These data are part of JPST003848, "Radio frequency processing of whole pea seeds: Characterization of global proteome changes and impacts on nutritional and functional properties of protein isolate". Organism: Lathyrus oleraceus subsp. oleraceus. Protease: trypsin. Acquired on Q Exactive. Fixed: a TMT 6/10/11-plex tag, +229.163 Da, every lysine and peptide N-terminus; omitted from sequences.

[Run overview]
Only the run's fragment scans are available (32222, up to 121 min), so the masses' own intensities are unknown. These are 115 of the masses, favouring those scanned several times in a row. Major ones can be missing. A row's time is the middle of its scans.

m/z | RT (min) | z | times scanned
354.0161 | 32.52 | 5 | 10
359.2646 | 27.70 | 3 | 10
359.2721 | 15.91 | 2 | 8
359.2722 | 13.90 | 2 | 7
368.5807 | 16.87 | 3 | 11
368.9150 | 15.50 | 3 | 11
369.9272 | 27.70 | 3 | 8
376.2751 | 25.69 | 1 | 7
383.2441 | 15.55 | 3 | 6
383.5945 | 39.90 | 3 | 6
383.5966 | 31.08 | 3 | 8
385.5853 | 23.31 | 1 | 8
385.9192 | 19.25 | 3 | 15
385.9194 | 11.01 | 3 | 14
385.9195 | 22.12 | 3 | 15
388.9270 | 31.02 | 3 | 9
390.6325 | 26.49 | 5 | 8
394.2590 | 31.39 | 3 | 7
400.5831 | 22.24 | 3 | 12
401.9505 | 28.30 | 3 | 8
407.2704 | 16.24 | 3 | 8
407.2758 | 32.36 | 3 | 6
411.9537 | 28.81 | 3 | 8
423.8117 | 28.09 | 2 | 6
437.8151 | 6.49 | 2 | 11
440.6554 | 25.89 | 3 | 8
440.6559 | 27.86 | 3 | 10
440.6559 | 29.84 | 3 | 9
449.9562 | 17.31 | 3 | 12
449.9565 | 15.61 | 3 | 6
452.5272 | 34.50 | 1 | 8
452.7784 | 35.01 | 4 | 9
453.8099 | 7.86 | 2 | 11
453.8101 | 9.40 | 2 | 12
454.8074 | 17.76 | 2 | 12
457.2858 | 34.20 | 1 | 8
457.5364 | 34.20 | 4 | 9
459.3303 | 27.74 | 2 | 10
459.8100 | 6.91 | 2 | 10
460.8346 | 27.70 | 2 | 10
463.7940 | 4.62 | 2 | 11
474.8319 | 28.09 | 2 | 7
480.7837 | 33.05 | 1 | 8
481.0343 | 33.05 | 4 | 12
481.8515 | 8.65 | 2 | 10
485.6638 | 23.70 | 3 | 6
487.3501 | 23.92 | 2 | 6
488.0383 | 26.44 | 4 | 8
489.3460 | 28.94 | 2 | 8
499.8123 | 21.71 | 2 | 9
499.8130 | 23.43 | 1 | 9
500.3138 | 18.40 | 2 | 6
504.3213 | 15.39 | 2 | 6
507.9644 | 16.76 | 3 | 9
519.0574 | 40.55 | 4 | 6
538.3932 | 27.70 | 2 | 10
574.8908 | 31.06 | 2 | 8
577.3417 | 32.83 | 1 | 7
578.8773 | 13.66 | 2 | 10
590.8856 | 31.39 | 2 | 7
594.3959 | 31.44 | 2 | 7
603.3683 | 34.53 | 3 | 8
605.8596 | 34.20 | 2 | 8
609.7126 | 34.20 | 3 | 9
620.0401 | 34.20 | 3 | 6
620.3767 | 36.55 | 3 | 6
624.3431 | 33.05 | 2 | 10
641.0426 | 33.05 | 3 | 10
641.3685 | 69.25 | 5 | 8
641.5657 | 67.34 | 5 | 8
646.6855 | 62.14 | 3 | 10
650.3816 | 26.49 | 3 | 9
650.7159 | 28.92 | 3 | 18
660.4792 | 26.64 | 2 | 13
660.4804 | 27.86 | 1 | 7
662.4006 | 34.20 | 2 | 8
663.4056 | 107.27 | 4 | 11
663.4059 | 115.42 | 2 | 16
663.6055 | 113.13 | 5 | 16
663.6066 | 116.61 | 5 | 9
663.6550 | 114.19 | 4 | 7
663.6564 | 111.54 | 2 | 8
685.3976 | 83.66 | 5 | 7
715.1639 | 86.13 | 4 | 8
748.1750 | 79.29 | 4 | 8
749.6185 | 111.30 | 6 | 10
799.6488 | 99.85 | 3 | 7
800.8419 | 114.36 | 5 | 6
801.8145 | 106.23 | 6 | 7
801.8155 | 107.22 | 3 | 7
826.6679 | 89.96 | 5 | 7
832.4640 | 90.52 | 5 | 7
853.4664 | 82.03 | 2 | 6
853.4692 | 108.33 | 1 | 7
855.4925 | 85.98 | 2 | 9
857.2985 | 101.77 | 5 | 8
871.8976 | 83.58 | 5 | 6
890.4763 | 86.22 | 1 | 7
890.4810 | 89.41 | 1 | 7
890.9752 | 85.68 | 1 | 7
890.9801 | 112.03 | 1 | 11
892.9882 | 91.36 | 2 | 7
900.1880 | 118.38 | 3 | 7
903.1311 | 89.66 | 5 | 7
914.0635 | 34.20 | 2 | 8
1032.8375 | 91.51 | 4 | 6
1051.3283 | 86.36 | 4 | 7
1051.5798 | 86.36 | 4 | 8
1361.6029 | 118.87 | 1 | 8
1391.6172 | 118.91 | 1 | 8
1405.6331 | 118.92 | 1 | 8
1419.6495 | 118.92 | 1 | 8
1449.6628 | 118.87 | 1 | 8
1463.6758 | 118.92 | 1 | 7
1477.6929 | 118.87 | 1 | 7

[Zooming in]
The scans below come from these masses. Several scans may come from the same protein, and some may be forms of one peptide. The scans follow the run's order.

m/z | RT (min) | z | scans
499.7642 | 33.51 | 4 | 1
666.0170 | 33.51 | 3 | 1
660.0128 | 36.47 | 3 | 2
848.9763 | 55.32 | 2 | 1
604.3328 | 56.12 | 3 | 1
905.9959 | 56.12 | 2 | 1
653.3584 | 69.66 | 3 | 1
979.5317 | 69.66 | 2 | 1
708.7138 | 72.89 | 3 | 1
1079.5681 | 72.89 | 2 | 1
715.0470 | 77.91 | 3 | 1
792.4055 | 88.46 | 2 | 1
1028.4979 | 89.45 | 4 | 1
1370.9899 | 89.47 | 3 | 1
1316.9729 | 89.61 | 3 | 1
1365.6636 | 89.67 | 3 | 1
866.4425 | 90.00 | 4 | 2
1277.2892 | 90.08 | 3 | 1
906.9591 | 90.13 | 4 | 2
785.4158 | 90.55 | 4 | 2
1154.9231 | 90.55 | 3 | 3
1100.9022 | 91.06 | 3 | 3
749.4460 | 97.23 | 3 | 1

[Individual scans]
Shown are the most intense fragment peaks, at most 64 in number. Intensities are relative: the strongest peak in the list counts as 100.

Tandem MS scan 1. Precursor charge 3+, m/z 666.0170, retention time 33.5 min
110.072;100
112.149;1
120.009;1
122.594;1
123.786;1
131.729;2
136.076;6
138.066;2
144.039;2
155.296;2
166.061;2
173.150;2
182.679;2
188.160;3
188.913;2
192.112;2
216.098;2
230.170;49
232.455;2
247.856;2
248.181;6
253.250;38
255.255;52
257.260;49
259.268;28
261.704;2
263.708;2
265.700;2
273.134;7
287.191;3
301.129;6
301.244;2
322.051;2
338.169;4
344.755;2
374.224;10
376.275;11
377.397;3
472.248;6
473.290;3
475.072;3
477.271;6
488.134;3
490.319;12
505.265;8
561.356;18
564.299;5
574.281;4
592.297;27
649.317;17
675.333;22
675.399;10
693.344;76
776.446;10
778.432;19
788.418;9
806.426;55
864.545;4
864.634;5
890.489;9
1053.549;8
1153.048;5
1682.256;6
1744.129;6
Assignments: 110.072 -> Imm-H, 693.344 -> b5, 806.426 -> b6, 230.170 -> tag ion, 592.297 -> b4, 675.333 -> b5-H2O, 778.432 -> a6, 561.356 -> y3, 490.319 -> y2, 376.275 -> y1, 776.446 -> y5, 675.399 -> y4, 374.224 -> b2, 788.418 -> b6-H2O, 890.489 -> y6, 505.265 -> b3, 1053.549 -> y7, 273.134 -> int(HY-CO), 472.248 -> b7(2+), 136.076 -> Imm-Y, 301.129 -> int(HY), 477.271 -> a3, 564.299 -> a4, 574.281 -> b4-H2O, 473.290 -> y2-NH3, 287.191 -> b1, 216.098 -> int(NT)
Suggested sequence: GSMSTIHYNTNANK
Match probability: 99%
Protein: p54 protein (p54, O49927)

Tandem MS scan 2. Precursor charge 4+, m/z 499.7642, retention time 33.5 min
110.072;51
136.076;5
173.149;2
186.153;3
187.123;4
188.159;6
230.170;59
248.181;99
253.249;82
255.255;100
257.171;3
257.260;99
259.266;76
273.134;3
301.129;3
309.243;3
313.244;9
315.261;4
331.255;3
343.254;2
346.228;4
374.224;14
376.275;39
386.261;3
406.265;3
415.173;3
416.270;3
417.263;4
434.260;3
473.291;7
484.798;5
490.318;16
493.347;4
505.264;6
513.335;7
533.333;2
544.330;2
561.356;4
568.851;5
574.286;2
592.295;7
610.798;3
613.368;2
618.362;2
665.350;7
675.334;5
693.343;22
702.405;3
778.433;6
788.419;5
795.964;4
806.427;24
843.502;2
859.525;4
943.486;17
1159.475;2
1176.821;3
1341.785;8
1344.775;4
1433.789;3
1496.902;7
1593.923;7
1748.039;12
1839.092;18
Same neutral mass as scan 1, at another charge and at about the same time. The peaks in common include scan 1's b2, b3, b4, b5, b6, y1, y2 and y3.
Assignments: 230.170 -> tag ion, 110.072 -> Imm-H, 376.275 -> y1, 806.427 -> b6, 693.343 -> b5, 943.486 -> b7, 490.318 -> y2, 374.224 -> b2, 665.350 -> a5, 592.295 -> b4, 473.291 -> y2-NH3, 505.264 -> b3, 778.433 -> a6, 675.334 -> b5-H2O, 136.076 -> Imm-Y, 788.419 -> b6-H2O, 561.356 -> y3, 346.228 -> a2, 415.173 -> int(HYN), 610.798 -> b9(2+), 574.286 -> b4-H2O, 544.330 -> y3-NH3
Suggested sequence: GSMSTIHYNTNANK
Match probability: 99%
Protein: p54 protein (p54, O49927)

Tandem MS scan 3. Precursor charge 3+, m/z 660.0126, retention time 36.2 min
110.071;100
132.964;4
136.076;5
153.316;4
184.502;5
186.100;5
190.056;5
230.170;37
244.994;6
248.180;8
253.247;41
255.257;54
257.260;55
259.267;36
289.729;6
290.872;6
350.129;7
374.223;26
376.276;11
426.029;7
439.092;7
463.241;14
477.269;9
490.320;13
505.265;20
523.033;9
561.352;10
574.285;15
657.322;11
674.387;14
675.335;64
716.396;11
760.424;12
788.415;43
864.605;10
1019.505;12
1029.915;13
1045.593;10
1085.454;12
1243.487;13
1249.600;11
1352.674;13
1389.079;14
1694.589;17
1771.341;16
Relative to scan 2, the neutral mass is about 18.01 Da lighter. Recurring here: that scan's b2, b3, y1, y2 and y3. Shifted by that mass: that scan's b4 to 574.285, b5 to 675.335, b6 to 788.415.
Assignments: 110.071 -> Imm-H, 675.335 -> b5, 788.415 -> b6, 230.170 -> tag ion, 374.223 -> b2, 505.265 -> b3, 574.285 -> b4, 463.241 -> b7(2+), 490.320 -> y2, 760.424 -> a6, 657.322 -> b5-H2O, 376.276 -> y1, 561.352 -> y3, 477.269 -> a3, 136.076 -> Imm-Y
Suggested sequence: GSMS(-18.01)TIHYNTNANK
Match probability: 75%
Runners-up: GSMST(-18.01)IHYNTNANK (15%)
Positional isomers that this scan does not fully resolve.
Protein: p54 protein (p54, O49927)

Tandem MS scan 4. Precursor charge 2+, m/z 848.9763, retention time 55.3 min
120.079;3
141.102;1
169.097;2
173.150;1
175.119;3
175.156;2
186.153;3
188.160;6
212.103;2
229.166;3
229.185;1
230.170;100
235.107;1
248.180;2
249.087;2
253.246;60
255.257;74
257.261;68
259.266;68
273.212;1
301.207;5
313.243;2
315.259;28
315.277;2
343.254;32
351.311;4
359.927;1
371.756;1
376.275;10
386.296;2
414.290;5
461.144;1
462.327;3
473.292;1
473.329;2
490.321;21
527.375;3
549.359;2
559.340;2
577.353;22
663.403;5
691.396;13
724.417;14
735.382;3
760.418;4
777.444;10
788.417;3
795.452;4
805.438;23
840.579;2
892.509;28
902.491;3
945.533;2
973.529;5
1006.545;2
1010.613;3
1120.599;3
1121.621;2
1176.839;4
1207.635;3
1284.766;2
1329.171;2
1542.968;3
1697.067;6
Assignments: 230.170 -> tag ion, 343.254 -> b1, 315.259 -> a1, 892.509 -> y6, 805.438 -> b5, 577.353 -> b3, 490.321 -> b2, 724.417 -> y4, 691.396 -> b4, 376.275 -> y1, 777.444 -> y5-H2O, 663.403 -> a4, 973.529 -> b7, 795.452 -> y5, 462.327 -> a2, 788.417 -> b5-NH3, 120.079 -> Imm-F, 1207.635 -> b9, 902.491 -> b6, 1120.599 -> b8, 1006.545 -> y7, 945.533 -> a7, 549.359 -> a3, 559.340 -> b3-H2O, 473.292 -> y2-NH3
Suggested sequence: IFSNNPAFSNK
Match probability: 99%
Protein: p54 protein (p54, O49927)

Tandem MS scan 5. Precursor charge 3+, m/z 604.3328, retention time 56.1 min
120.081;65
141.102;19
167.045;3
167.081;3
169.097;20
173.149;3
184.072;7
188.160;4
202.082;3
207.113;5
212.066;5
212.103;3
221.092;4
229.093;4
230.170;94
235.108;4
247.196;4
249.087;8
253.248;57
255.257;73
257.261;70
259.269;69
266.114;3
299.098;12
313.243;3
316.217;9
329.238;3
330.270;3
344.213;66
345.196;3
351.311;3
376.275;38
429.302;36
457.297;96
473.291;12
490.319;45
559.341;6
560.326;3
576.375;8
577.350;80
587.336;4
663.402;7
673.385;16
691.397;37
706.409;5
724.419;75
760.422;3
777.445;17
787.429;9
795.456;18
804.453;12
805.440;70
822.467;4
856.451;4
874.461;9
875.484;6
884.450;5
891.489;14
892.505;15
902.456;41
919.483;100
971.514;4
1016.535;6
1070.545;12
Against scan 4, this peptide measures about 114.04 Da heavier. The peaks in common include scan 4's y1, y4, y5 and y6. Shifted by that mass: that scan's b1 to 457.297 (b2 here), b3 to 691.397 (b4 here), b4 to 805.440 (b5 here), b5 to 919.483 (b6 here), b6 to 1016.535 (b7 here).
Assignments: 919.483 -> b6, 457.297 -> b2, 230.170 -> tag ion, 577.350 -> y3, 724.419 -> y4, 805.440 -> b5, 344.213 -> b1, 120.081 -> Imm-F, 490.319 -> y2, 902.456 -> b6-NH3, 376.275 -> y1, 691.397 -> b4, 429.302 -> a2, 169.097 -> int(PA), 141.102 -> int(PA-CO), 795.456 -> y5, 777.445 -> y5-H2O, 673.385 -> b4-H2O, 892.505 -> y6, 891.489 -> a6, 473.291 -> y2-NH3, 1070.545 -> b8-NH3, 787.429 -> b5-H2O, 316.217 -> a1, 576.375 -> a3, 663.402 -> a4, 184.072 -> int(SN-H2O), 875.484 -> y6-NH3, 559.341 -> y3-H2O, 1016.535 -> b7, 207.113 -> int(FS-CO), 706.409 -> y4-H2O, 235.108 -> int(FS), 229.093 -> int(NN), 587.336 -> b3-NH3, 560.326 -> y3-NH3, 202.082 -> int(SN), 212.103 -> int(NP)
Suggested sequence: NIFSNNPAFSNK
Match probability: 99%
Protein: p54 protein (p54, O49927)

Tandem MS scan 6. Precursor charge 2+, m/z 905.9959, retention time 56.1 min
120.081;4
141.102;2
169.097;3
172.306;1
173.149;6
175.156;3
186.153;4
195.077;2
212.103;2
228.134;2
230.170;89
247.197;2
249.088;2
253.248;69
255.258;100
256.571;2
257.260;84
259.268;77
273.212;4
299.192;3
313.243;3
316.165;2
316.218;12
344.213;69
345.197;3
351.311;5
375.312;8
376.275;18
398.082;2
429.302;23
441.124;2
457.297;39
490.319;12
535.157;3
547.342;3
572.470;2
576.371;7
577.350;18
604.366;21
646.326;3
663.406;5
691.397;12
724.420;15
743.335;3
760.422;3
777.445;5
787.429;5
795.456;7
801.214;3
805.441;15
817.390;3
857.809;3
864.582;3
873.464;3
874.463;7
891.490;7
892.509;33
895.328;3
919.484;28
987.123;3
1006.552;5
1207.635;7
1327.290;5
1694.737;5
Same neutral mass as scan 5, at another charge and at about the same time. Recurring here: that scan's b5, b6, y1, y2, y3, y4, y5 and y6.
Assignments: 230.170 -> tag ion, 344.213 -> b1, 457.297 -> b2, 892.509 -> y6, 919.484 -> b6, 429.302 -> a2, 604.366 -> b3, 577.350 -> y3, 376.275 -> y1, 805.441 -> b5, 724.420 -> y4, 691.397 -> b4, 316.218 -> a1, 490.319 -> y2, 891.490 -> a6, 576.371 -> a3, 1207.635 -> y9, 795.456 -> y5, 1006.552 -> y7, 787.429 -> b5-H2O, 777.445 -> y5-H2O, 663.406 -> a4, 120.081 -> Imm-F, 316.165 -> int(PAF)
Suggested sequence: NIFSNNPAFSNK
Match probability: 99%
Protein: p54 protein (p54, O49927)

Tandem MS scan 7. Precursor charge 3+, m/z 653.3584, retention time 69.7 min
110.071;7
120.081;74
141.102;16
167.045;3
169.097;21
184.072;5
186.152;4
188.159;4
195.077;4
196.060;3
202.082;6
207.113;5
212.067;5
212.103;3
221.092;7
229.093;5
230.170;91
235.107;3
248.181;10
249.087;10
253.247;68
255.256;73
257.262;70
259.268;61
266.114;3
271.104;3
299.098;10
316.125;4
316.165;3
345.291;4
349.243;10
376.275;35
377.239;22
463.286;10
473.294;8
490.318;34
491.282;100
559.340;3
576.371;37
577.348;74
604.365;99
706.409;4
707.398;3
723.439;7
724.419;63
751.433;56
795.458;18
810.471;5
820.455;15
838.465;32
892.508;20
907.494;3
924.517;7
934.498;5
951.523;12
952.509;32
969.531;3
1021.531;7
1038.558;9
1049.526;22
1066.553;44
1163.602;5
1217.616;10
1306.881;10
Relative to scan 6, this peptide measures about 147.08 Da heavier. Shared peaks include that scan's y1, y2, y3, y4, y5 and y6. Moved by the same mass: scan 6's b1 to 491.282 (b2 here), b2 to 604.365 (b3 here), b3 to 751.433 (b4 here), b4 to 838.465 (b5 here), b5 to 952.509 (b6 here).
Assignments: 491.282 -> b2, 604.365 -> b3, 230.170 -> tag ion, 577.348 -> y3, 120.081 -> Imm-F, 724.419 -> y4, 751.433 -> b4, 1066.553 -> b7, 576.371 -> a3, 376.275 -> y1, 490.318 -> y2, 952.509 -> b6, 838.465 -> b5, 377.239 -> b1, 1049.526 -> b7-NH3, 169.097 -> int(PA), 892.508 -> y6, 795.458 -> y5, 141.102 -> int(PA-CO), 820.455 -> b5-H2O, 349.243 -> a1, 1217.616 -> b9-NH3, 463.286 -> a2, 1038.558 -> a7, 473.294 -> y2-NH3, 723.439 -> a4, 924.517 -> a6, 202.082 -> int(SN), 229.093 -> int(NN), 184.072 -> int(SN-H2O), 934.498 -> b6-H2O, 207.113 -> int(FS-CO), 1163.602 -> b8, 810.471 -> a5, 706.409 -> y4-H2O, 316.125 -> int(SNN), 707.398 -> y4-NH3, 235.107 -> int(FS), 212.103 -> int(NP), 559.340 -> y3-H2O, 316.165 -> int(PAF)
Suggested sequence: FNIFSNNPAFSNK
Match probability: 99%
Protein: p54 protein (p54, O49927)

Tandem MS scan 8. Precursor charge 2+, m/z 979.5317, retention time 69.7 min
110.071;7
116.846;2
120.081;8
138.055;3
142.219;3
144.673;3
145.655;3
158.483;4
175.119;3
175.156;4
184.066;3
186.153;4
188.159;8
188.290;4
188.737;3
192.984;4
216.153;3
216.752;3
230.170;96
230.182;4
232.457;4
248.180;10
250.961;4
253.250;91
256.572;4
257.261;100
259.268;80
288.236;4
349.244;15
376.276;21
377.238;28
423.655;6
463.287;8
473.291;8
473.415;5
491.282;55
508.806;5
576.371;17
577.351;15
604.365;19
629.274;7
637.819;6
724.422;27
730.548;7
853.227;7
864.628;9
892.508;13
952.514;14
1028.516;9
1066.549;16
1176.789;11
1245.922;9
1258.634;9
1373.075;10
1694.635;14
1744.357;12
The same neutral mass as scan 7, at another charge and at about the same time. Shared peaks include scan 7's b2, b3, b6, b7, y1, y3, y4 and y6.
Assignments: 230.170 -> tag ion, 491.282 -> b2, 377.238 -> b1, 724.422 -> y4, 376.276 -> y1, 604.365 -> b3, 576.371 -> a3, 1066.549 -> b7, 577.351 -> y3, 349.244 -> a1, 952.514 -> b6, 892.508 -> y6, 120.081 -> Imm-F, 463.287 -> a2, 473.291 -> y2-NH3
Suggested sequence: FNIFSNNPAFSNK
Match probability: 99%
Protein: p54 protein (p54, O49927)

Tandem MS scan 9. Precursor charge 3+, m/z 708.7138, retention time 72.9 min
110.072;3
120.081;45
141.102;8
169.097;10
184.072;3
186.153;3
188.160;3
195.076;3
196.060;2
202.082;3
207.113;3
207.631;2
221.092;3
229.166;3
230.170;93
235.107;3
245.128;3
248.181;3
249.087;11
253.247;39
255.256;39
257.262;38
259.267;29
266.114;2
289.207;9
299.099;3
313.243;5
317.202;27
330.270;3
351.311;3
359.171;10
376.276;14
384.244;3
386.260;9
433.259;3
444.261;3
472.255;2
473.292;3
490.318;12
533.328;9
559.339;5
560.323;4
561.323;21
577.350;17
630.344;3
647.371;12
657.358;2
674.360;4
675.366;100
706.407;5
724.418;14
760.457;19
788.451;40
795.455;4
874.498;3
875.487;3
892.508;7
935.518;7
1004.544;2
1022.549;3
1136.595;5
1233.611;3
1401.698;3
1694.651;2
Assignments: none
Suggested sequence: not identified

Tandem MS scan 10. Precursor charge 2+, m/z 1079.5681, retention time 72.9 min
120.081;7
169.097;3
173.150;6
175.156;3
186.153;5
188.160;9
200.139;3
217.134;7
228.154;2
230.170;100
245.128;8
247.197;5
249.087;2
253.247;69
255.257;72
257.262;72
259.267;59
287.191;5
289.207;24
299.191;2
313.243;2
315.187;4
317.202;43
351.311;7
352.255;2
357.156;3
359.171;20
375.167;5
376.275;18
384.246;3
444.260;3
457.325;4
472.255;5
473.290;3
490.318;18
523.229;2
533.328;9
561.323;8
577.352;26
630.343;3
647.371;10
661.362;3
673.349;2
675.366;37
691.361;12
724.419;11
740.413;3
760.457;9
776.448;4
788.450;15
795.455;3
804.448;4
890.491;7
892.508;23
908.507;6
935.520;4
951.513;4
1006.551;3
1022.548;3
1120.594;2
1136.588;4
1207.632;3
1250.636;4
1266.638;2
Compared with scan 7, the neutral mass is about 200.07 Da heavier. Shared peaks include that scan's y1, y2, y3, y4 and y5.
Assignments: 230.170 -> tag ion, 317.202 -> b1, 675.366 -> b4, 577.352 -> y3, 289.207 -> a1, 359.171 -> int(PFN), 376.275 -> y1, 490.318 -> y2, 788.450 -> b5, 724.419 -> y4, 647.371 -> a4, 760.457 -> a5, 533.328 -> a3, 561.323 -> b3, 890.491 -> y6-H2O, 120.081 -> Imm-F, 908.507 -> y6, 472.255 -> int(PFNI), 1250.636 -> b9, 1136.588 -> b8, 935.520 -> b6, 1022.548 -> b7, 473.290 -> y2-NH3, 795.455 -> y5
Suggested sequence: SPFNIFSNNP(+15.99)AFSNK
Match probability: 65%
Protein: p54 protein (p54, O49927), if the peptide is right

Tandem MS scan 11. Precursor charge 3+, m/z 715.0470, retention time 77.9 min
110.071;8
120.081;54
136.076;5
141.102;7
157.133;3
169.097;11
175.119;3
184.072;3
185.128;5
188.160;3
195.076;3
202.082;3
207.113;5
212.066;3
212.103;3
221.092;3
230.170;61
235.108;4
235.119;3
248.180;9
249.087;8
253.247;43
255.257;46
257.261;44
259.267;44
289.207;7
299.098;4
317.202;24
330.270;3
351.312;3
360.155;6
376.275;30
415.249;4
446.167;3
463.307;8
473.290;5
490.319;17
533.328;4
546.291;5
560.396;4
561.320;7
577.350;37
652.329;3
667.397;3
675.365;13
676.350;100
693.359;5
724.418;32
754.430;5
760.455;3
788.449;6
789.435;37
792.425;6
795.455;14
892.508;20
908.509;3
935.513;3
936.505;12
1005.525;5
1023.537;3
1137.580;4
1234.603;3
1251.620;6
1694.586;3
Compared with scan 7, this peptide measures about 185.07 Da heavier. Shared peaks include scan 7's y1, y2, y3, y4, y5 and y6. Moved by the same mass: scan 7's b2 to 676.350 (b4 here), b3 to 789.435 (b5 here), b4 to 936.505 (b6 here), b5 to 1023.537 (b7 here), b6 to 1137.580 (b8 here).
Assignments: 676.350 -> b4, 230.170 -> tag ion, 120.081 -> Imm-F, 577.350 -> y3, 789.435 -> b5, 724.418 -> y4, 376.275 -> y1, 317.202 -> b1, 892.508 -> y6, 490.319 -> y2, 795.455 -> y5, 936.505 -> b6, 169.097 -> int(PA), 561.320 -> b3, 141.102 -> int(PA-CO), 289.207 -> a1, 360.155 -> int(PFN(+0.98)), 1251.620 -> b9, 207.113 -> int(FS-CO), 1005.525 -> b7-H2O, 473.290 -> y2-NH3, 1137.580 -> b8, 533.328 -> a3, 235.108 -> int(FS), 202.082 -> int(SN), 184.072 -> int(SN-H2O), 212.103 -> int(NP), 1023.537 -> b7, 1234.603 -> b9-NH3, 908.509 -> a6
Suggested sequence: SPFN(+0.98)IFSNNPAFSNK
Match probability: 98%
Protein: p54 protein (p54, O49927)

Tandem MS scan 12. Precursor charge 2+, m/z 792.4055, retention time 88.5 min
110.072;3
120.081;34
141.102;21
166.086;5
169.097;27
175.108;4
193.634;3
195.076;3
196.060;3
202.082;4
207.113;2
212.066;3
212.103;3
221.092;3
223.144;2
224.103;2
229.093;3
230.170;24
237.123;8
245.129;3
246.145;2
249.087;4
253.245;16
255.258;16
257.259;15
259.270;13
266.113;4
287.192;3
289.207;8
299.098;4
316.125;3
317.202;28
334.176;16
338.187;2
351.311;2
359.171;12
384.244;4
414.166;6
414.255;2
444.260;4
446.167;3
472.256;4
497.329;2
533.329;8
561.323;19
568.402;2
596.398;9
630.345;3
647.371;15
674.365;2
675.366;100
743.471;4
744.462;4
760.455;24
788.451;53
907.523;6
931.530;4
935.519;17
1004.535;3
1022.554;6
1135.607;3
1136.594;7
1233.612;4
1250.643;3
Assignments: 675.366 -> b4, 788.451 -> b5, 120.081 -> Imm-F, 317.202 -> b1, 169.097 -> int(PA), 230.170 -> tag ion, 760.455 -> a5, 141.102 -> int(PA-CO), 561.323 -> b3, 935.519 -> b6, 334.176 -> y3, 647.371 -> a4, 359.171 -> int(PFN), 289.207 -> a1, 533.329 -> a3, 237.123 -> y2, 1136.594 -> b8, 1022.554 -> b7, 907.523 -> a6, 166.086 -> y1, 1233.612 -> b9-NH3, 472.256 -> int(PFNI), 202.082 -> int(SN), 212.103 -> int(NP), 1004.535 -> b7-H2O, 1250.643 -> b9, 316.125 -> int(SNN), 229.093 -> int(NN), 245.129 -> int(PF), 414.255 -> b2
Suggested sequence: SPFNIFSNNPAF
Match probability: 99%
Protein: p54 protein (p54, O49927)

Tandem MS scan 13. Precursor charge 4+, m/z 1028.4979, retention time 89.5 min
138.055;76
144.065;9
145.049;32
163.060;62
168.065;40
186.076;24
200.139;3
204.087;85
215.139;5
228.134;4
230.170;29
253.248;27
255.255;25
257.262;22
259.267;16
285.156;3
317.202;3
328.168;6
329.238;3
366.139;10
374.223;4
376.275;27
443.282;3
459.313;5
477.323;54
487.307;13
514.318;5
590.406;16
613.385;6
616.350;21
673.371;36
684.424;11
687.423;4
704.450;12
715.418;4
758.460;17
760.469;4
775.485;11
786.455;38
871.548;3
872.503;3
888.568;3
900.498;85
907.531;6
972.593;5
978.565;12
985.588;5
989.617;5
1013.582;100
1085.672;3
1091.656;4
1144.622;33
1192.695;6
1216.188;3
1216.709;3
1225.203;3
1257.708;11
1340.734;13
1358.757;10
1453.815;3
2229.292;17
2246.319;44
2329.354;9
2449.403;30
Assignments: 1013.582 -> b8, 204.087 -> ox HexNAc, 900.498 -> b7, 138.055 -> ox HexNAc fragment, 477.323 -> y2, 2246.319 -> Y0, 168.065 -> ox HexNAc-2H2O, 786.455 -> b6, 673.371 -> b5, 1144.622 -> b9, 2449.403 -> Y1, 230.170 -> tag ion, 376.275 -> y1, 186.076 -> ox HexNAc-H2O, 616.350 -> b4, 758.460 -> y5-NH3, 590.406 -> y3, 487.307 -> b3, 1340.734 -> b11-H2O, 704.450 -> y4, 775.485 -> y5, 1257.708 -> b10, 1358.757 -> b11, 366.139 -> ox HexHexNAc, 144.065 -> ox HexNAc fragment, 989.617 -> y7, 215.139 -> int(LT), 972.593 -> y7-NH3, 459.313 -> a3, 985.588 -> a8, 687.423 -> y4-NH3, 374.223 -> b2, 228.134 -> int(LN), 888.568 -> y6, 1453.815 -> b12-H2O, 872.503 -> a7, 1216.709 -> y9-NH3, 285.156 -> int(GLN), 871.548 -> y6-NH3, 1225.203 -> Y1(2+), 1085.672 -> y8-NH3, 317.202 -> b1, 200.139 -> int(LN-CO)
Suggested sequence: SGLEGLNLMLTLAN(+1864.63)ITK
Match probability: 90%
Protein: p54 protein (p54, O49927)

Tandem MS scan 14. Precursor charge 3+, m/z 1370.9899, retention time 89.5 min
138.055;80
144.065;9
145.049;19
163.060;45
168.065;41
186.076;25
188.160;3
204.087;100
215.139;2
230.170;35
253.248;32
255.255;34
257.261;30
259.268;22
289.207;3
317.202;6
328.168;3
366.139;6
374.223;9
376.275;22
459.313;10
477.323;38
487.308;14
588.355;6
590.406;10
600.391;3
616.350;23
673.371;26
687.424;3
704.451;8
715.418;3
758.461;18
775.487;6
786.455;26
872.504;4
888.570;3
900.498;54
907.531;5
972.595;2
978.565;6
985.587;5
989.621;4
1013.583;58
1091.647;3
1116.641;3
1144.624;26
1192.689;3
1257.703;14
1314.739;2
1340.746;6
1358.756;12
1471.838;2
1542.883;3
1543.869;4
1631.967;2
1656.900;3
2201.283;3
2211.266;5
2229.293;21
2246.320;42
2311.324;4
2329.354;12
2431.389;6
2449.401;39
Assignments: 204.087 -> ox HexNAc, 138.055 -> ox HexNAc fragment, 1013.583 -> b8, 900.498 -> b7, 2246.320 -> Y0, 168.065 -> ox HexNAc-2H2O, 2449.401 -> Y1, 477.323 -> y2, 230.170 -> tag ion, 786.455 -> b6, 1144.624 -> b9, 673.371 -> b5, 186.076 -> ox HexNAc-H2O, 616.350 -> b4, 376.275 -> y1, 758.461 -> y5-NH3, 487.308 -> b3, 1257.703 -> b10, 1358.756 -> b11, 590.406 -> y3, 459.313 -> a3, 144.065 -> ox HexNAc fragment, 374.223 -> b2, 704.451 -> y4, 366.139 -> ox HexHexNAc, 775.487 -> y5, 317.202 -> b1, 1340.746 -> b11-H2O, 588.355 -> a4, 985.587 -> a8, 989.621 -> y7, 872.504 -> a7, 687.424 -> y4-NH3, 888.570 -> y6, 1542.883 -> b13, 289.207 -> a1, 1471.838 -> b12, 972.595 -> y7-NH3, 215.139 -> int(LT)
Suggested sequence: SGLEGLNLMLTLAN(+1864.63)ITK
Match probability: 90%
Protein: p54 protein (p54, O49927)

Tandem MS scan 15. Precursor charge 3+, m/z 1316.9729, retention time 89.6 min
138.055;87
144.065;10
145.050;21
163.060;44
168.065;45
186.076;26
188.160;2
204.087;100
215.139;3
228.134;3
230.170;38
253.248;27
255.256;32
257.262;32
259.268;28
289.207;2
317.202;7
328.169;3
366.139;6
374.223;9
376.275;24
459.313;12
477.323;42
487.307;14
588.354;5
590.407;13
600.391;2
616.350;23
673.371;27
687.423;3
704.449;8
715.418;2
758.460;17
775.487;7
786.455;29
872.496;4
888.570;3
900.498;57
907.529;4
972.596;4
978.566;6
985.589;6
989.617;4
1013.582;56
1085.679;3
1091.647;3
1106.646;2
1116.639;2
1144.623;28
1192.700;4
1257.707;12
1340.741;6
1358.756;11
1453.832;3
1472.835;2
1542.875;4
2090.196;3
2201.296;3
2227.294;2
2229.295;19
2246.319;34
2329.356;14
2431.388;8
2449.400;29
Assignments: 204.087 -> ox HexNAc, 138.055 -> ox HexNAc fragment, 900.498 -> b7, 1013.582 -> b8, 168.065 -> ox HexNAc-2H2O, 477.323 -> y2, 230.170 -> tag ion, 2246.319 -> Y0, 2449.400 -> Y1, 786.455 -> b6, 1144.623 -> b9, 673.371 -> b5, 186.076 -> ox HexNAc-H2O, 376.275 -> y1, 616.350 -> b4, 758.460 -> y5-NH3, 487.307 -> b3, 590.407 -> y3, 1257.707 -> b10, 459.313 -> a3, 1358.756 -> b11, 144.065 -> ox HexNAc fragment, 374.223 -> b2, 704.449 -> y4, 775.487 -> y5, 317.202 -> b1, 985.589 -> a8, 366.139 -> ox HexHexNAc, 1340.741 -> b11-H2O, 588.354 -> a4, 1542.875 -> b13, 972.596 -> y7-NH3, 989.617 -> y7, 687.423 -> y4-NH3, 888.570 -> y6, 1453.832 -> b12-H2O, 1085.679 -> y8-NH3, 215.139 -> int(LT), 228.134 -> int(LN), 289.207 -> a1
Suggested sequence: SGLEGLNLMLTLAN(+1702.58)ITK
Match probability: 90%
Protein: p54 protein (p54, O49927)

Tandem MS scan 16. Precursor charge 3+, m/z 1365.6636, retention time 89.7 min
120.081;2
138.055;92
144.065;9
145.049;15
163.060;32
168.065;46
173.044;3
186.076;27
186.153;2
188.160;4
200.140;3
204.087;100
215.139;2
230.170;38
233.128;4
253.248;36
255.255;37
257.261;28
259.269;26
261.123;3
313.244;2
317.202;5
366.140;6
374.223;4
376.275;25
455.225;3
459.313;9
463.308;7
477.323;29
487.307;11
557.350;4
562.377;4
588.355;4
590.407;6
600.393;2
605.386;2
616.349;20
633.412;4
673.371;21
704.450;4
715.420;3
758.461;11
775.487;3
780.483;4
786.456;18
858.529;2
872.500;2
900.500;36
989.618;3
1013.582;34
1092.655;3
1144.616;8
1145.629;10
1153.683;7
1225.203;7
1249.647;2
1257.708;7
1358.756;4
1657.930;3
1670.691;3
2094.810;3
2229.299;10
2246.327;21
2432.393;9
Assignments: 204.087 -> ox HexNAc, 138.055 -> ox HexNAc fragment, 168.065 -> ox HexNAc-2H2O, 230.170 -> tag ion, 900.500 -> b7, 1013.582 -> b8, 477.323 -> y2, 186.076 -> ox HexNAc-H2O, 376.275 -> y1, 673.371 -> b5, 2246.327 -> Y0, 616.349 -> b4, 786.456 -> b6, 758.461 -> y5-NH3, 487.307 -> b3, 1145.629 -> b9+i, 459.313 -> a3, 144.065 -> ox HexNAc fragment, 1144.616 -> b9, 1257.708 -> b10, 1225.203 -> Y1(2+), 366.140 -> ox HexHexNAc, 590.407 -> y3, 317.202 -> b1, 704.450 -> y4, 588.355 -> a4, 1358.756 -> b11, 374.223 -> b2, 989.618 -> y7, 775.487 -> y5, 215.139 -> int(LT), 872.500 -> a7
Suggested sequence: SGLEGLNLMLTLANITK, glycosylated (about 1849 Da of glycan, composition uncertain)
Match probability: 90%
Protein: p54 protein (p54, O49927)

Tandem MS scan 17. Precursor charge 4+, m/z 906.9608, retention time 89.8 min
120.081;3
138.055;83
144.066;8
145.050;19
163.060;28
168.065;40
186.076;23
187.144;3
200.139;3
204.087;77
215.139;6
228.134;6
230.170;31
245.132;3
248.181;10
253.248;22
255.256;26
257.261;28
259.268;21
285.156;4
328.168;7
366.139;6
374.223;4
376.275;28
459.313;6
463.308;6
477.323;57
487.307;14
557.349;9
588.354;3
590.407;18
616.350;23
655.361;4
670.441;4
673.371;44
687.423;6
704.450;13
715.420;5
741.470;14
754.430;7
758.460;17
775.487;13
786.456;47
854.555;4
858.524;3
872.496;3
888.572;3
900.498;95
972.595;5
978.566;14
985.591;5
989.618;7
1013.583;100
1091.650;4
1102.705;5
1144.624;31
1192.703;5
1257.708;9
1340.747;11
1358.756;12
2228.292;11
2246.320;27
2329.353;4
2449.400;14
Assignments: 1013.583 -> b8, 900.498 -> b7, 138.055 -> ox HexNAc fragment, 204.087 -> ox HexNAc, 477.323 -> y2, 786.456 -> b6, 673.371 -> b5, 168.065 -> ox HexNAc-2H2O, 1144.624 -> b9, 230.170 -> tag ion, 376.275 -> y1, 2246.320 -> Y0, 186.076 -> ox HexNAc-H2O, 616.350 -> b4, 590.407 -> y3, 758.460 -> y5-NH3, 2449.400 -> Y1, 487.307 -> b3, 704.450 -> y4, 775.487 -> y5, 1358.756 -> b11, 1340.747 -> b11-H2O, 1257.708 -> b10, 144.066 -> ox HexNAc fragment, 989.618 -> y7, 366.139 -> ox HexHexNAc, 687.423 -> y4-NH3, 459.313 -> a3, 228.134 -> int(LN), 215.139 -> int(LT), 972.595 -> y7-NH3, 985.591 -> a8, 1102.705 -> y8, 374.223 -> b2, 655.361 -> b5-H2O, 285.156 -> int(GLN), 187.144 -> int(LT-CO), 245.132 -> int(LM), 200.139 -> int(LN-CO), 888.572 -> y6, 588.354 -> a4
Suggested sequence: SGLEGLNLMLTLANITK carrying about 1379 Da of N-glycan of unsettled composition
Match probability: 90%
Protein: p54 protein (p54, O49927)

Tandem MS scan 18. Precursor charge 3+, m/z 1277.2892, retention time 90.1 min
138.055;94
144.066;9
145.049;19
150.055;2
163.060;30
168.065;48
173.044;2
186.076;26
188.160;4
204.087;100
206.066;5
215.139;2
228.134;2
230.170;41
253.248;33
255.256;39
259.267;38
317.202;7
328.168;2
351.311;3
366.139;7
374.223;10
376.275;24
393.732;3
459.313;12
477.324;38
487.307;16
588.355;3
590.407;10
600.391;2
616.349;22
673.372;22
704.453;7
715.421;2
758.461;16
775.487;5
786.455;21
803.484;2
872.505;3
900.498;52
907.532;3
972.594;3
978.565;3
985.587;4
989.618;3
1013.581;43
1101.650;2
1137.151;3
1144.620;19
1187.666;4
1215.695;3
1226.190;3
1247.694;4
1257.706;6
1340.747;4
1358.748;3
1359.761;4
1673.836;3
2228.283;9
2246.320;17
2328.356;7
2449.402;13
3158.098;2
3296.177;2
Assignments: 204.087 -> ox HexNAc, 138.055 -> ox HexNAc fragment, 900.498 -> b7, 168.065 -> ox HexNAc-2H2O, 1013.581 -> b8, 230.170 -> tag ion, 477.324 -> y2, 186.076 -> ox HexNAc-H2O, 376.275 -> y1, 673.372 -> b5, 616.349 -> b4, 786.455 -> b6, 1144.620 -> b9, 2246.320 -> Y0, 487.307 -> b3, 758.461 -> y5-NH3, 2449.402 -> Y1, 459.313 -> a3, 590.407 -> y3, 374.223 -> b2, 144.066 -> ox HexNAc fragment, 704.453 -> y4, 366.139 -> ox HexHexNAc, 317.202 -> b1, 1257.706 -> b10, 775.487 -> y5, 1340.747 -> b11-H2O, 985.587 -> a8, 1359.761 -> b11+i, 588.355 -> a4, 989.618 -> y7, 1358.748 -> b11, 972.594 -> y7-NH3, 872.505 -> a7, 215.139 -> int(LT), 228.134 -> int(LN)
Suggested sequence: SGLEGLNLMLTLANITK carrying about 1582 Da of N-glycan of unsettled composition, taking the precursor as the M+2 isotope peak
Match probability: 90%
Protein: p54 protein (p54, O49927)

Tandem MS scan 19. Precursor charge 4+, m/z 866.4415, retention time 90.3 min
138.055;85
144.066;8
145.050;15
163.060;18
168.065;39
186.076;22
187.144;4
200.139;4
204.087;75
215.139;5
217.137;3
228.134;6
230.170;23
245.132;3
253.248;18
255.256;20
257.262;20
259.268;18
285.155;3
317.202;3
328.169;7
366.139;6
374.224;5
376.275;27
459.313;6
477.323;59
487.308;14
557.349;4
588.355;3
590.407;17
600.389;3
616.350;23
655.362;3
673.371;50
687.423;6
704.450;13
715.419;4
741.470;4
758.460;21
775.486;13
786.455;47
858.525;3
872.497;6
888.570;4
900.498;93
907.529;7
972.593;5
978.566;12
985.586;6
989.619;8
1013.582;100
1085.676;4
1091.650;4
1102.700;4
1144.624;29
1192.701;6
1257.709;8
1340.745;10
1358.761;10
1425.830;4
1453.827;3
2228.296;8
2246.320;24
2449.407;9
Assignments: 1013.582 -> b8, 900.498 -> b7, 138.055 -> ox HexNAc fragment, 204.087 -> ox HexNAc, 477.323 -> y2, 673.371 -> b5, 786.455 -> b6, 168.065 -> ox HexNAc-2H2O, 1144.624 -> b9, 376.275 -> y1, 2246.320 -> Y0, 616.350 -> b4, 230.170 -> tag ion, 186.076 -> ox HexNAc-H2O, 758.460 -> y5-NH3, 590.407 -> y3, 487.308 -> b3, 704.450 -> y4, 775.486 -> y5, 1358.761 -> b11, 1340.745 -> b11-H2O, 2449.407 -> Y1, 989.619 -> y7, 144.066 -> ox HexNAc fragment, 1257.709 -> b10, 872.497 -> a7, 687.423 -> y4-NH3, 459.313 -> a3, 366.139 -> ox HexHexNAc, 985.586 -> a8, 228.134 -> int(LN), 972.593 -> y7-NH3, 215.139 -> int(LT), 374.224 -> b2, 888.570 -> y6, 1102.700 -> y8, 187.144 -> int(LT-CO), 1085.676 -> y8-NH3, 200.139 -> int(LN-CO), 217.137 -> int(LM-CO), 588.355 -> a4, 285.155 -> int(GLN), 317.202 -> b1, 655.362 -> b5-H2O, 245.132 -> int(LM), 1453.827 -> b12-H2O
Suggested sequence: SGLEGLNLMLTLAN(+1216.42)ITK
Match probability: 90%
Protein: p54 protein (p54, O49927)

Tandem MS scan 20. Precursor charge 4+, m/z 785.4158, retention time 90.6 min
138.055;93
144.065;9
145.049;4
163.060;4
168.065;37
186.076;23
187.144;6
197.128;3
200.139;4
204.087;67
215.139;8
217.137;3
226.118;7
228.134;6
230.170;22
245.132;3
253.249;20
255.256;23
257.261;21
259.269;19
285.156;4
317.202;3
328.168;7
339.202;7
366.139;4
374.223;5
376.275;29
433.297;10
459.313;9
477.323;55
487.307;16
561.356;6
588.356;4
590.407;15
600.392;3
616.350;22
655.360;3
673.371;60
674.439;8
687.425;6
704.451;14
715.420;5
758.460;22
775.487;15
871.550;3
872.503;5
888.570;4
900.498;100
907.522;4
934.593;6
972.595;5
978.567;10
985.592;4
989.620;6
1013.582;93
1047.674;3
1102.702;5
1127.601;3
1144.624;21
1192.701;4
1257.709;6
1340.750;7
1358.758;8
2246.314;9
Assignments: none
Suggested sequence: unknown

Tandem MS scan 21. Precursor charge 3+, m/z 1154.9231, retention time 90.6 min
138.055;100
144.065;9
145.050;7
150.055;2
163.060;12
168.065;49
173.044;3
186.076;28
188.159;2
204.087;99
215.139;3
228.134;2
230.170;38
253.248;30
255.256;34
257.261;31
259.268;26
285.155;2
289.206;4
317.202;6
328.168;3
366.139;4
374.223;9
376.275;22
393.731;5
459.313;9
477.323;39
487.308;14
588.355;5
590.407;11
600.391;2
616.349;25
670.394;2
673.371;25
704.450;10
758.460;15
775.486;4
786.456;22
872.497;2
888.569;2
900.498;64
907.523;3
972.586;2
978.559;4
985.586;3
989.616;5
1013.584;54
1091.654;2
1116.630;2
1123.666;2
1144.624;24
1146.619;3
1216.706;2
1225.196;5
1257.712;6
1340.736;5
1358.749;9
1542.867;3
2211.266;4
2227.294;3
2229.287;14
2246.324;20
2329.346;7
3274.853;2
Assignments: 138.055 -> ox HexNAc fragment, 204.087 -> ox HexNAc, 900.498 -> b7, 1013.584 -> b8, 168.065 -> ox HexNAc-2H2O, 477.323 -> y2, 230.170 -> tag ion, 186.076 -> ox HexNAc-H2O, 616.349 -> b4, 673.371 -> b5, 1144.624 -> b9, 786.456 -> b6, 376.275 -> y1, 2246.324 -> Y0, 758.460 -> y5-NH3, 487.308 -> b3, 590.407 -> y3, 704.450 -> y4, 459.313 -> a3, 374.223 -> b2, 144.065 -> ox HexNAc fragment, 1358.749 -> b11, 1257.712 -> b10, 317.202 -> b1, 588.355 -> a4, 1225.196 -> Y1(2+), 989.616 -> y7, 1340.736 -> b11-H2O, 366.139 -> ox HexHexNAc, 775.486 -> y5, 289.206 -> a1, 985.586 -> a8, 1542.867 -> b13, 215.139 -> int(LT), 872.497 -> a7, 972.586 -> y7-NH3, 1216.706 -> y9-NH3, 888.569 -> y6, 1123.666 -> Y0(2+), 1116.630 -> a9, 285.155 -> int(GLN), 228.134 -> int(LN)
Suggested sequence: SGLEGLNLMLTLAN(+1216.42)ITK
Match probability: 90%
Protein: p54 protein (p54, O49927)

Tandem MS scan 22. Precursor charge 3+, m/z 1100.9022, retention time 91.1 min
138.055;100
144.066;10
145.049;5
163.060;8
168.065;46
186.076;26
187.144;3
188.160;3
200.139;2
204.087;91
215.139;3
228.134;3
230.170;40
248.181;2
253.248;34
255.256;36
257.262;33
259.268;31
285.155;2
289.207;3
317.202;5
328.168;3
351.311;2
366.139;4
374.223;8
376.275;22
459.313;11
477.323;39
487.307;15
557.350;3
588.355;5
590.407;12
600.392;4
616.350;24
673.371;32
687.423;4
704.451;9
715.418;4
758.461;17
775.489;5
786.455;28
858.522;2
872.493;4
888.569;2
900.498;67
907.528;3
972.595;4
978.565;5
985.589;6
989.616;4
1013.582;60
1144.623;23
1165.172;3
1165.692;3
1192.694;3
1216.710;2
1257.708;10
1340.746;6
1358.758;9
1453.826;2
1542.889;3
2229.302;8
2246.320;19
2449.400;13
Assignments: 138.055 -> ox HexNAc fragment, 204.087 -> ox HexNAc, 900.498 -> b7, 1013.582 -> b8, 168.065 -> ox HexNAc-2H2O, 230.170 -> tag ion, 477.323 -> y2, 673.371 -> b5, 786.455 -> b6, 186.076 -> ox HexNAc-H2O, 616.350 -> b4, 1144.623 -> b9, 376.275 -> y1, 2246.320 -> Y0, 758.461 -> y5-NH3, 487.307 -> b3, 2449.400 -> Y1, 590.407 -> y3, 459.313 -> a3, 144.066 -> ox HexNAc fragment, 1257.708 -> b10, 1358.758 -> b11, 704.451 -> y4, 374.223 -> b2, 985.589 -> a8, 1340.746 -> b11-H2O, 317.202 -> b1, 775.489 -> y5, 588.355 -> a4, 687.423 -> y4-NH3, 366.139 -> ox HexHexNAc, 989.616 -> y7, 972.595 -> y7-NH3, 215.139 -> int(LT), 228.134 -> int(LN), 289.207 -> a1, 1542.889 -> b13, 187.144 -> int(LT-CO), 285.155 -> int(GLN), 1216.710 -> y9-NH3, 1453.826 -> b12-H2O, 200.139 -> int(LN-CO), 888.569 -> y6
Suggested sequence: SGLEGLNLMLTLAN(+1054.37)ITK
Match probability: 90%
Protein: p54 protein (p54, O49927)

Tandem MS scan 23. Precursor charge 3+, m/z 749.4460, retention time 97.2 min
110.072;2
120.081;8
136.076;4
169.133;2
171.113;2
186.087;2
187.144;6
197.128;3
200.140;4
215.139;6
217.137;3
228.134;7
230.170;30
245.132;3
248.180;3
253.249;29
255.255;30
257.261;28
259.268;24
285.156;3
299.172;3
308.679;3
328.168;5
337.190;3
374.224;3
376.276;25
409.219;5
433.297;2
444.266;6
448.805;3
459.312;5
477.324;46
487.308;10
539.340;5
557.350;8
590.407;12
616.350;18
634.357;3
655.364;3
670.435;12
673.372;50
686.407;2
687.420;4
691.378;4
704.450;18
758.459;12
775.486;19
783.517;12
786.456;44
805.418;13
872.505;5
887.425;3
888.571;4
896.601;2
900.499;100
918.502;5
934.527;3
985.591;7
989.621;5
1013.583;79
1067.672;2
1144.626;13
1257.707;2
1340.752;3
Assignments: 900.499 -> b7, 1013.583 -> b8, 673.372 -> b5, 477.324 -> y2, 786.456 -> b6, 230.170 -> tag ion, 376.276 -> y1, 775.486 -> y5, 616.350 -> b4, 704.450 -> y4, 1144.626 -> b9, 590.407 -> y3, 758.459 -> y5-NH3, 487.308 -> b3, 228.134 -> int(LN), 985.591 -> a8, 187.144 -> int(LT-CO), 215.139 -> int(LT), 459.312 -> a3, 989.621 -> y7, 872.505 -> a7, 200.140 -> int(LN-CO), 687.420 -> y4-NH3, 888.571 -> y6, 374.224 -> b2, 285.156 -> int(GLN), 299.172 -> int(LAN), 655.364 -> b5-H2O, 217.137 -> int(LM-CO), 197.128 -> int(LT-H2O), 1340.752 -> b11-H2O, 245.132 -> int(LM), 1257.707 -> b10, 186.087 -> int(AN), 171.113 -> int(GL)
Suggested sequence: SGLEGLNLMLTLANITK
Match probability: 99%
Protein: p54 protein (p54, O49927)

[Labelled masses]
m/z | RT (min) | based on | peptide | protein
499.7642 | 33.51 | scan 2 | GSMSTIHYNTNANK | p54
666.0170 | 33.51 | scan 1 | GSMSTIHYNTNANK | p54
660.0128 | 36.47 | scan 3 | GSMS(-18.01)TIHYNTNANK (site uncertain) | p54
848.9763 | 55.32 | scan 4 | IFSNNPAFSNK | p54
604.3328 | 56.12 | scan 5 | NIFSNNPAFSNK | p54
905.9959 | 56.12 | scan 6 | NIFSNNPAFSNK | p54
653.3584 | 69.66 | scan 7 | FNIFSNNPAFSNK | p54
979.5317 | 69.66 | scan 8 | FNIFSNNPAFSNK | p54
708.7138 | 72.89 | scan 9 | unlabelled | -
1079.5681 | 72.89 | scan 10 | SPFNIFSNNP(+15.99)AFSNK (uncertain) | p54, if the peptide is right
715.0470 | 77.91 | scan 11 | SPFN(+0.98)IFSNNPAFSNK | p54
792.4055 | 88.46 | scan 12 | SPFNIFSNNPAF | p54
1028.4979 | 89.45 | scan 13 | SGLEGLNLMLTLAN(+1864.63)ITK | p54
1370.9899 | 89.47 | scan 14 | SGLEGLNLMLTLAN(+1864.63)ITK | p54
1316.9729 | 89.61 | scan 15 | SGLEGLNLMLTLAN(+1702.58)ITK | p54
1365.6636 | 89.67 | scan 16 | SGLEGLNLMLTLANITK with an N-glycan of about 1849 Da, composition not settled | p54
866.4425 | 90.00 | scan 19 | SGLEGLNLMLTLAN(+1216.42)ITK | p54
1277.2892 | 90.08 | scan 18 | SGLEGLNLMLTLANITK carrying about 1582 Da of N-glycan of unsettled composition, taking the precursor as the M+2 isotope peak | p54
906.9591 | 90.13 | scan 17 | SGLEGLNLMLTLANITK plus an N-glycan near 1379 Da; its composition is open | p54
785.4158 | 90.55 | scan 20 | unlabelled | -
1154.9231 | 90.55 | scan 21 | SGLEGLNLMLTLAN(+1216.42)ITK | p54
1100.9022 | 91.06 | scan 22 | SGLEGLNLMLTLAN(+1054.37)ITK | p54
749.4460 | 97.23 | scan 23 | SGLEGLNLMLTLANITK | p54

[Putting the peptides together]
- Scans 1, 2, 3, 4, 5, 6, 7, 8, 11, 12, 13, 14, 15, 16, 17, 18, 19, 21, 22 and 23: 7 peptides of p54 protein (p54, O49927). These scans cover residues 289-303 and 317-347 of its 483 residues. Scan 10 may belong here too.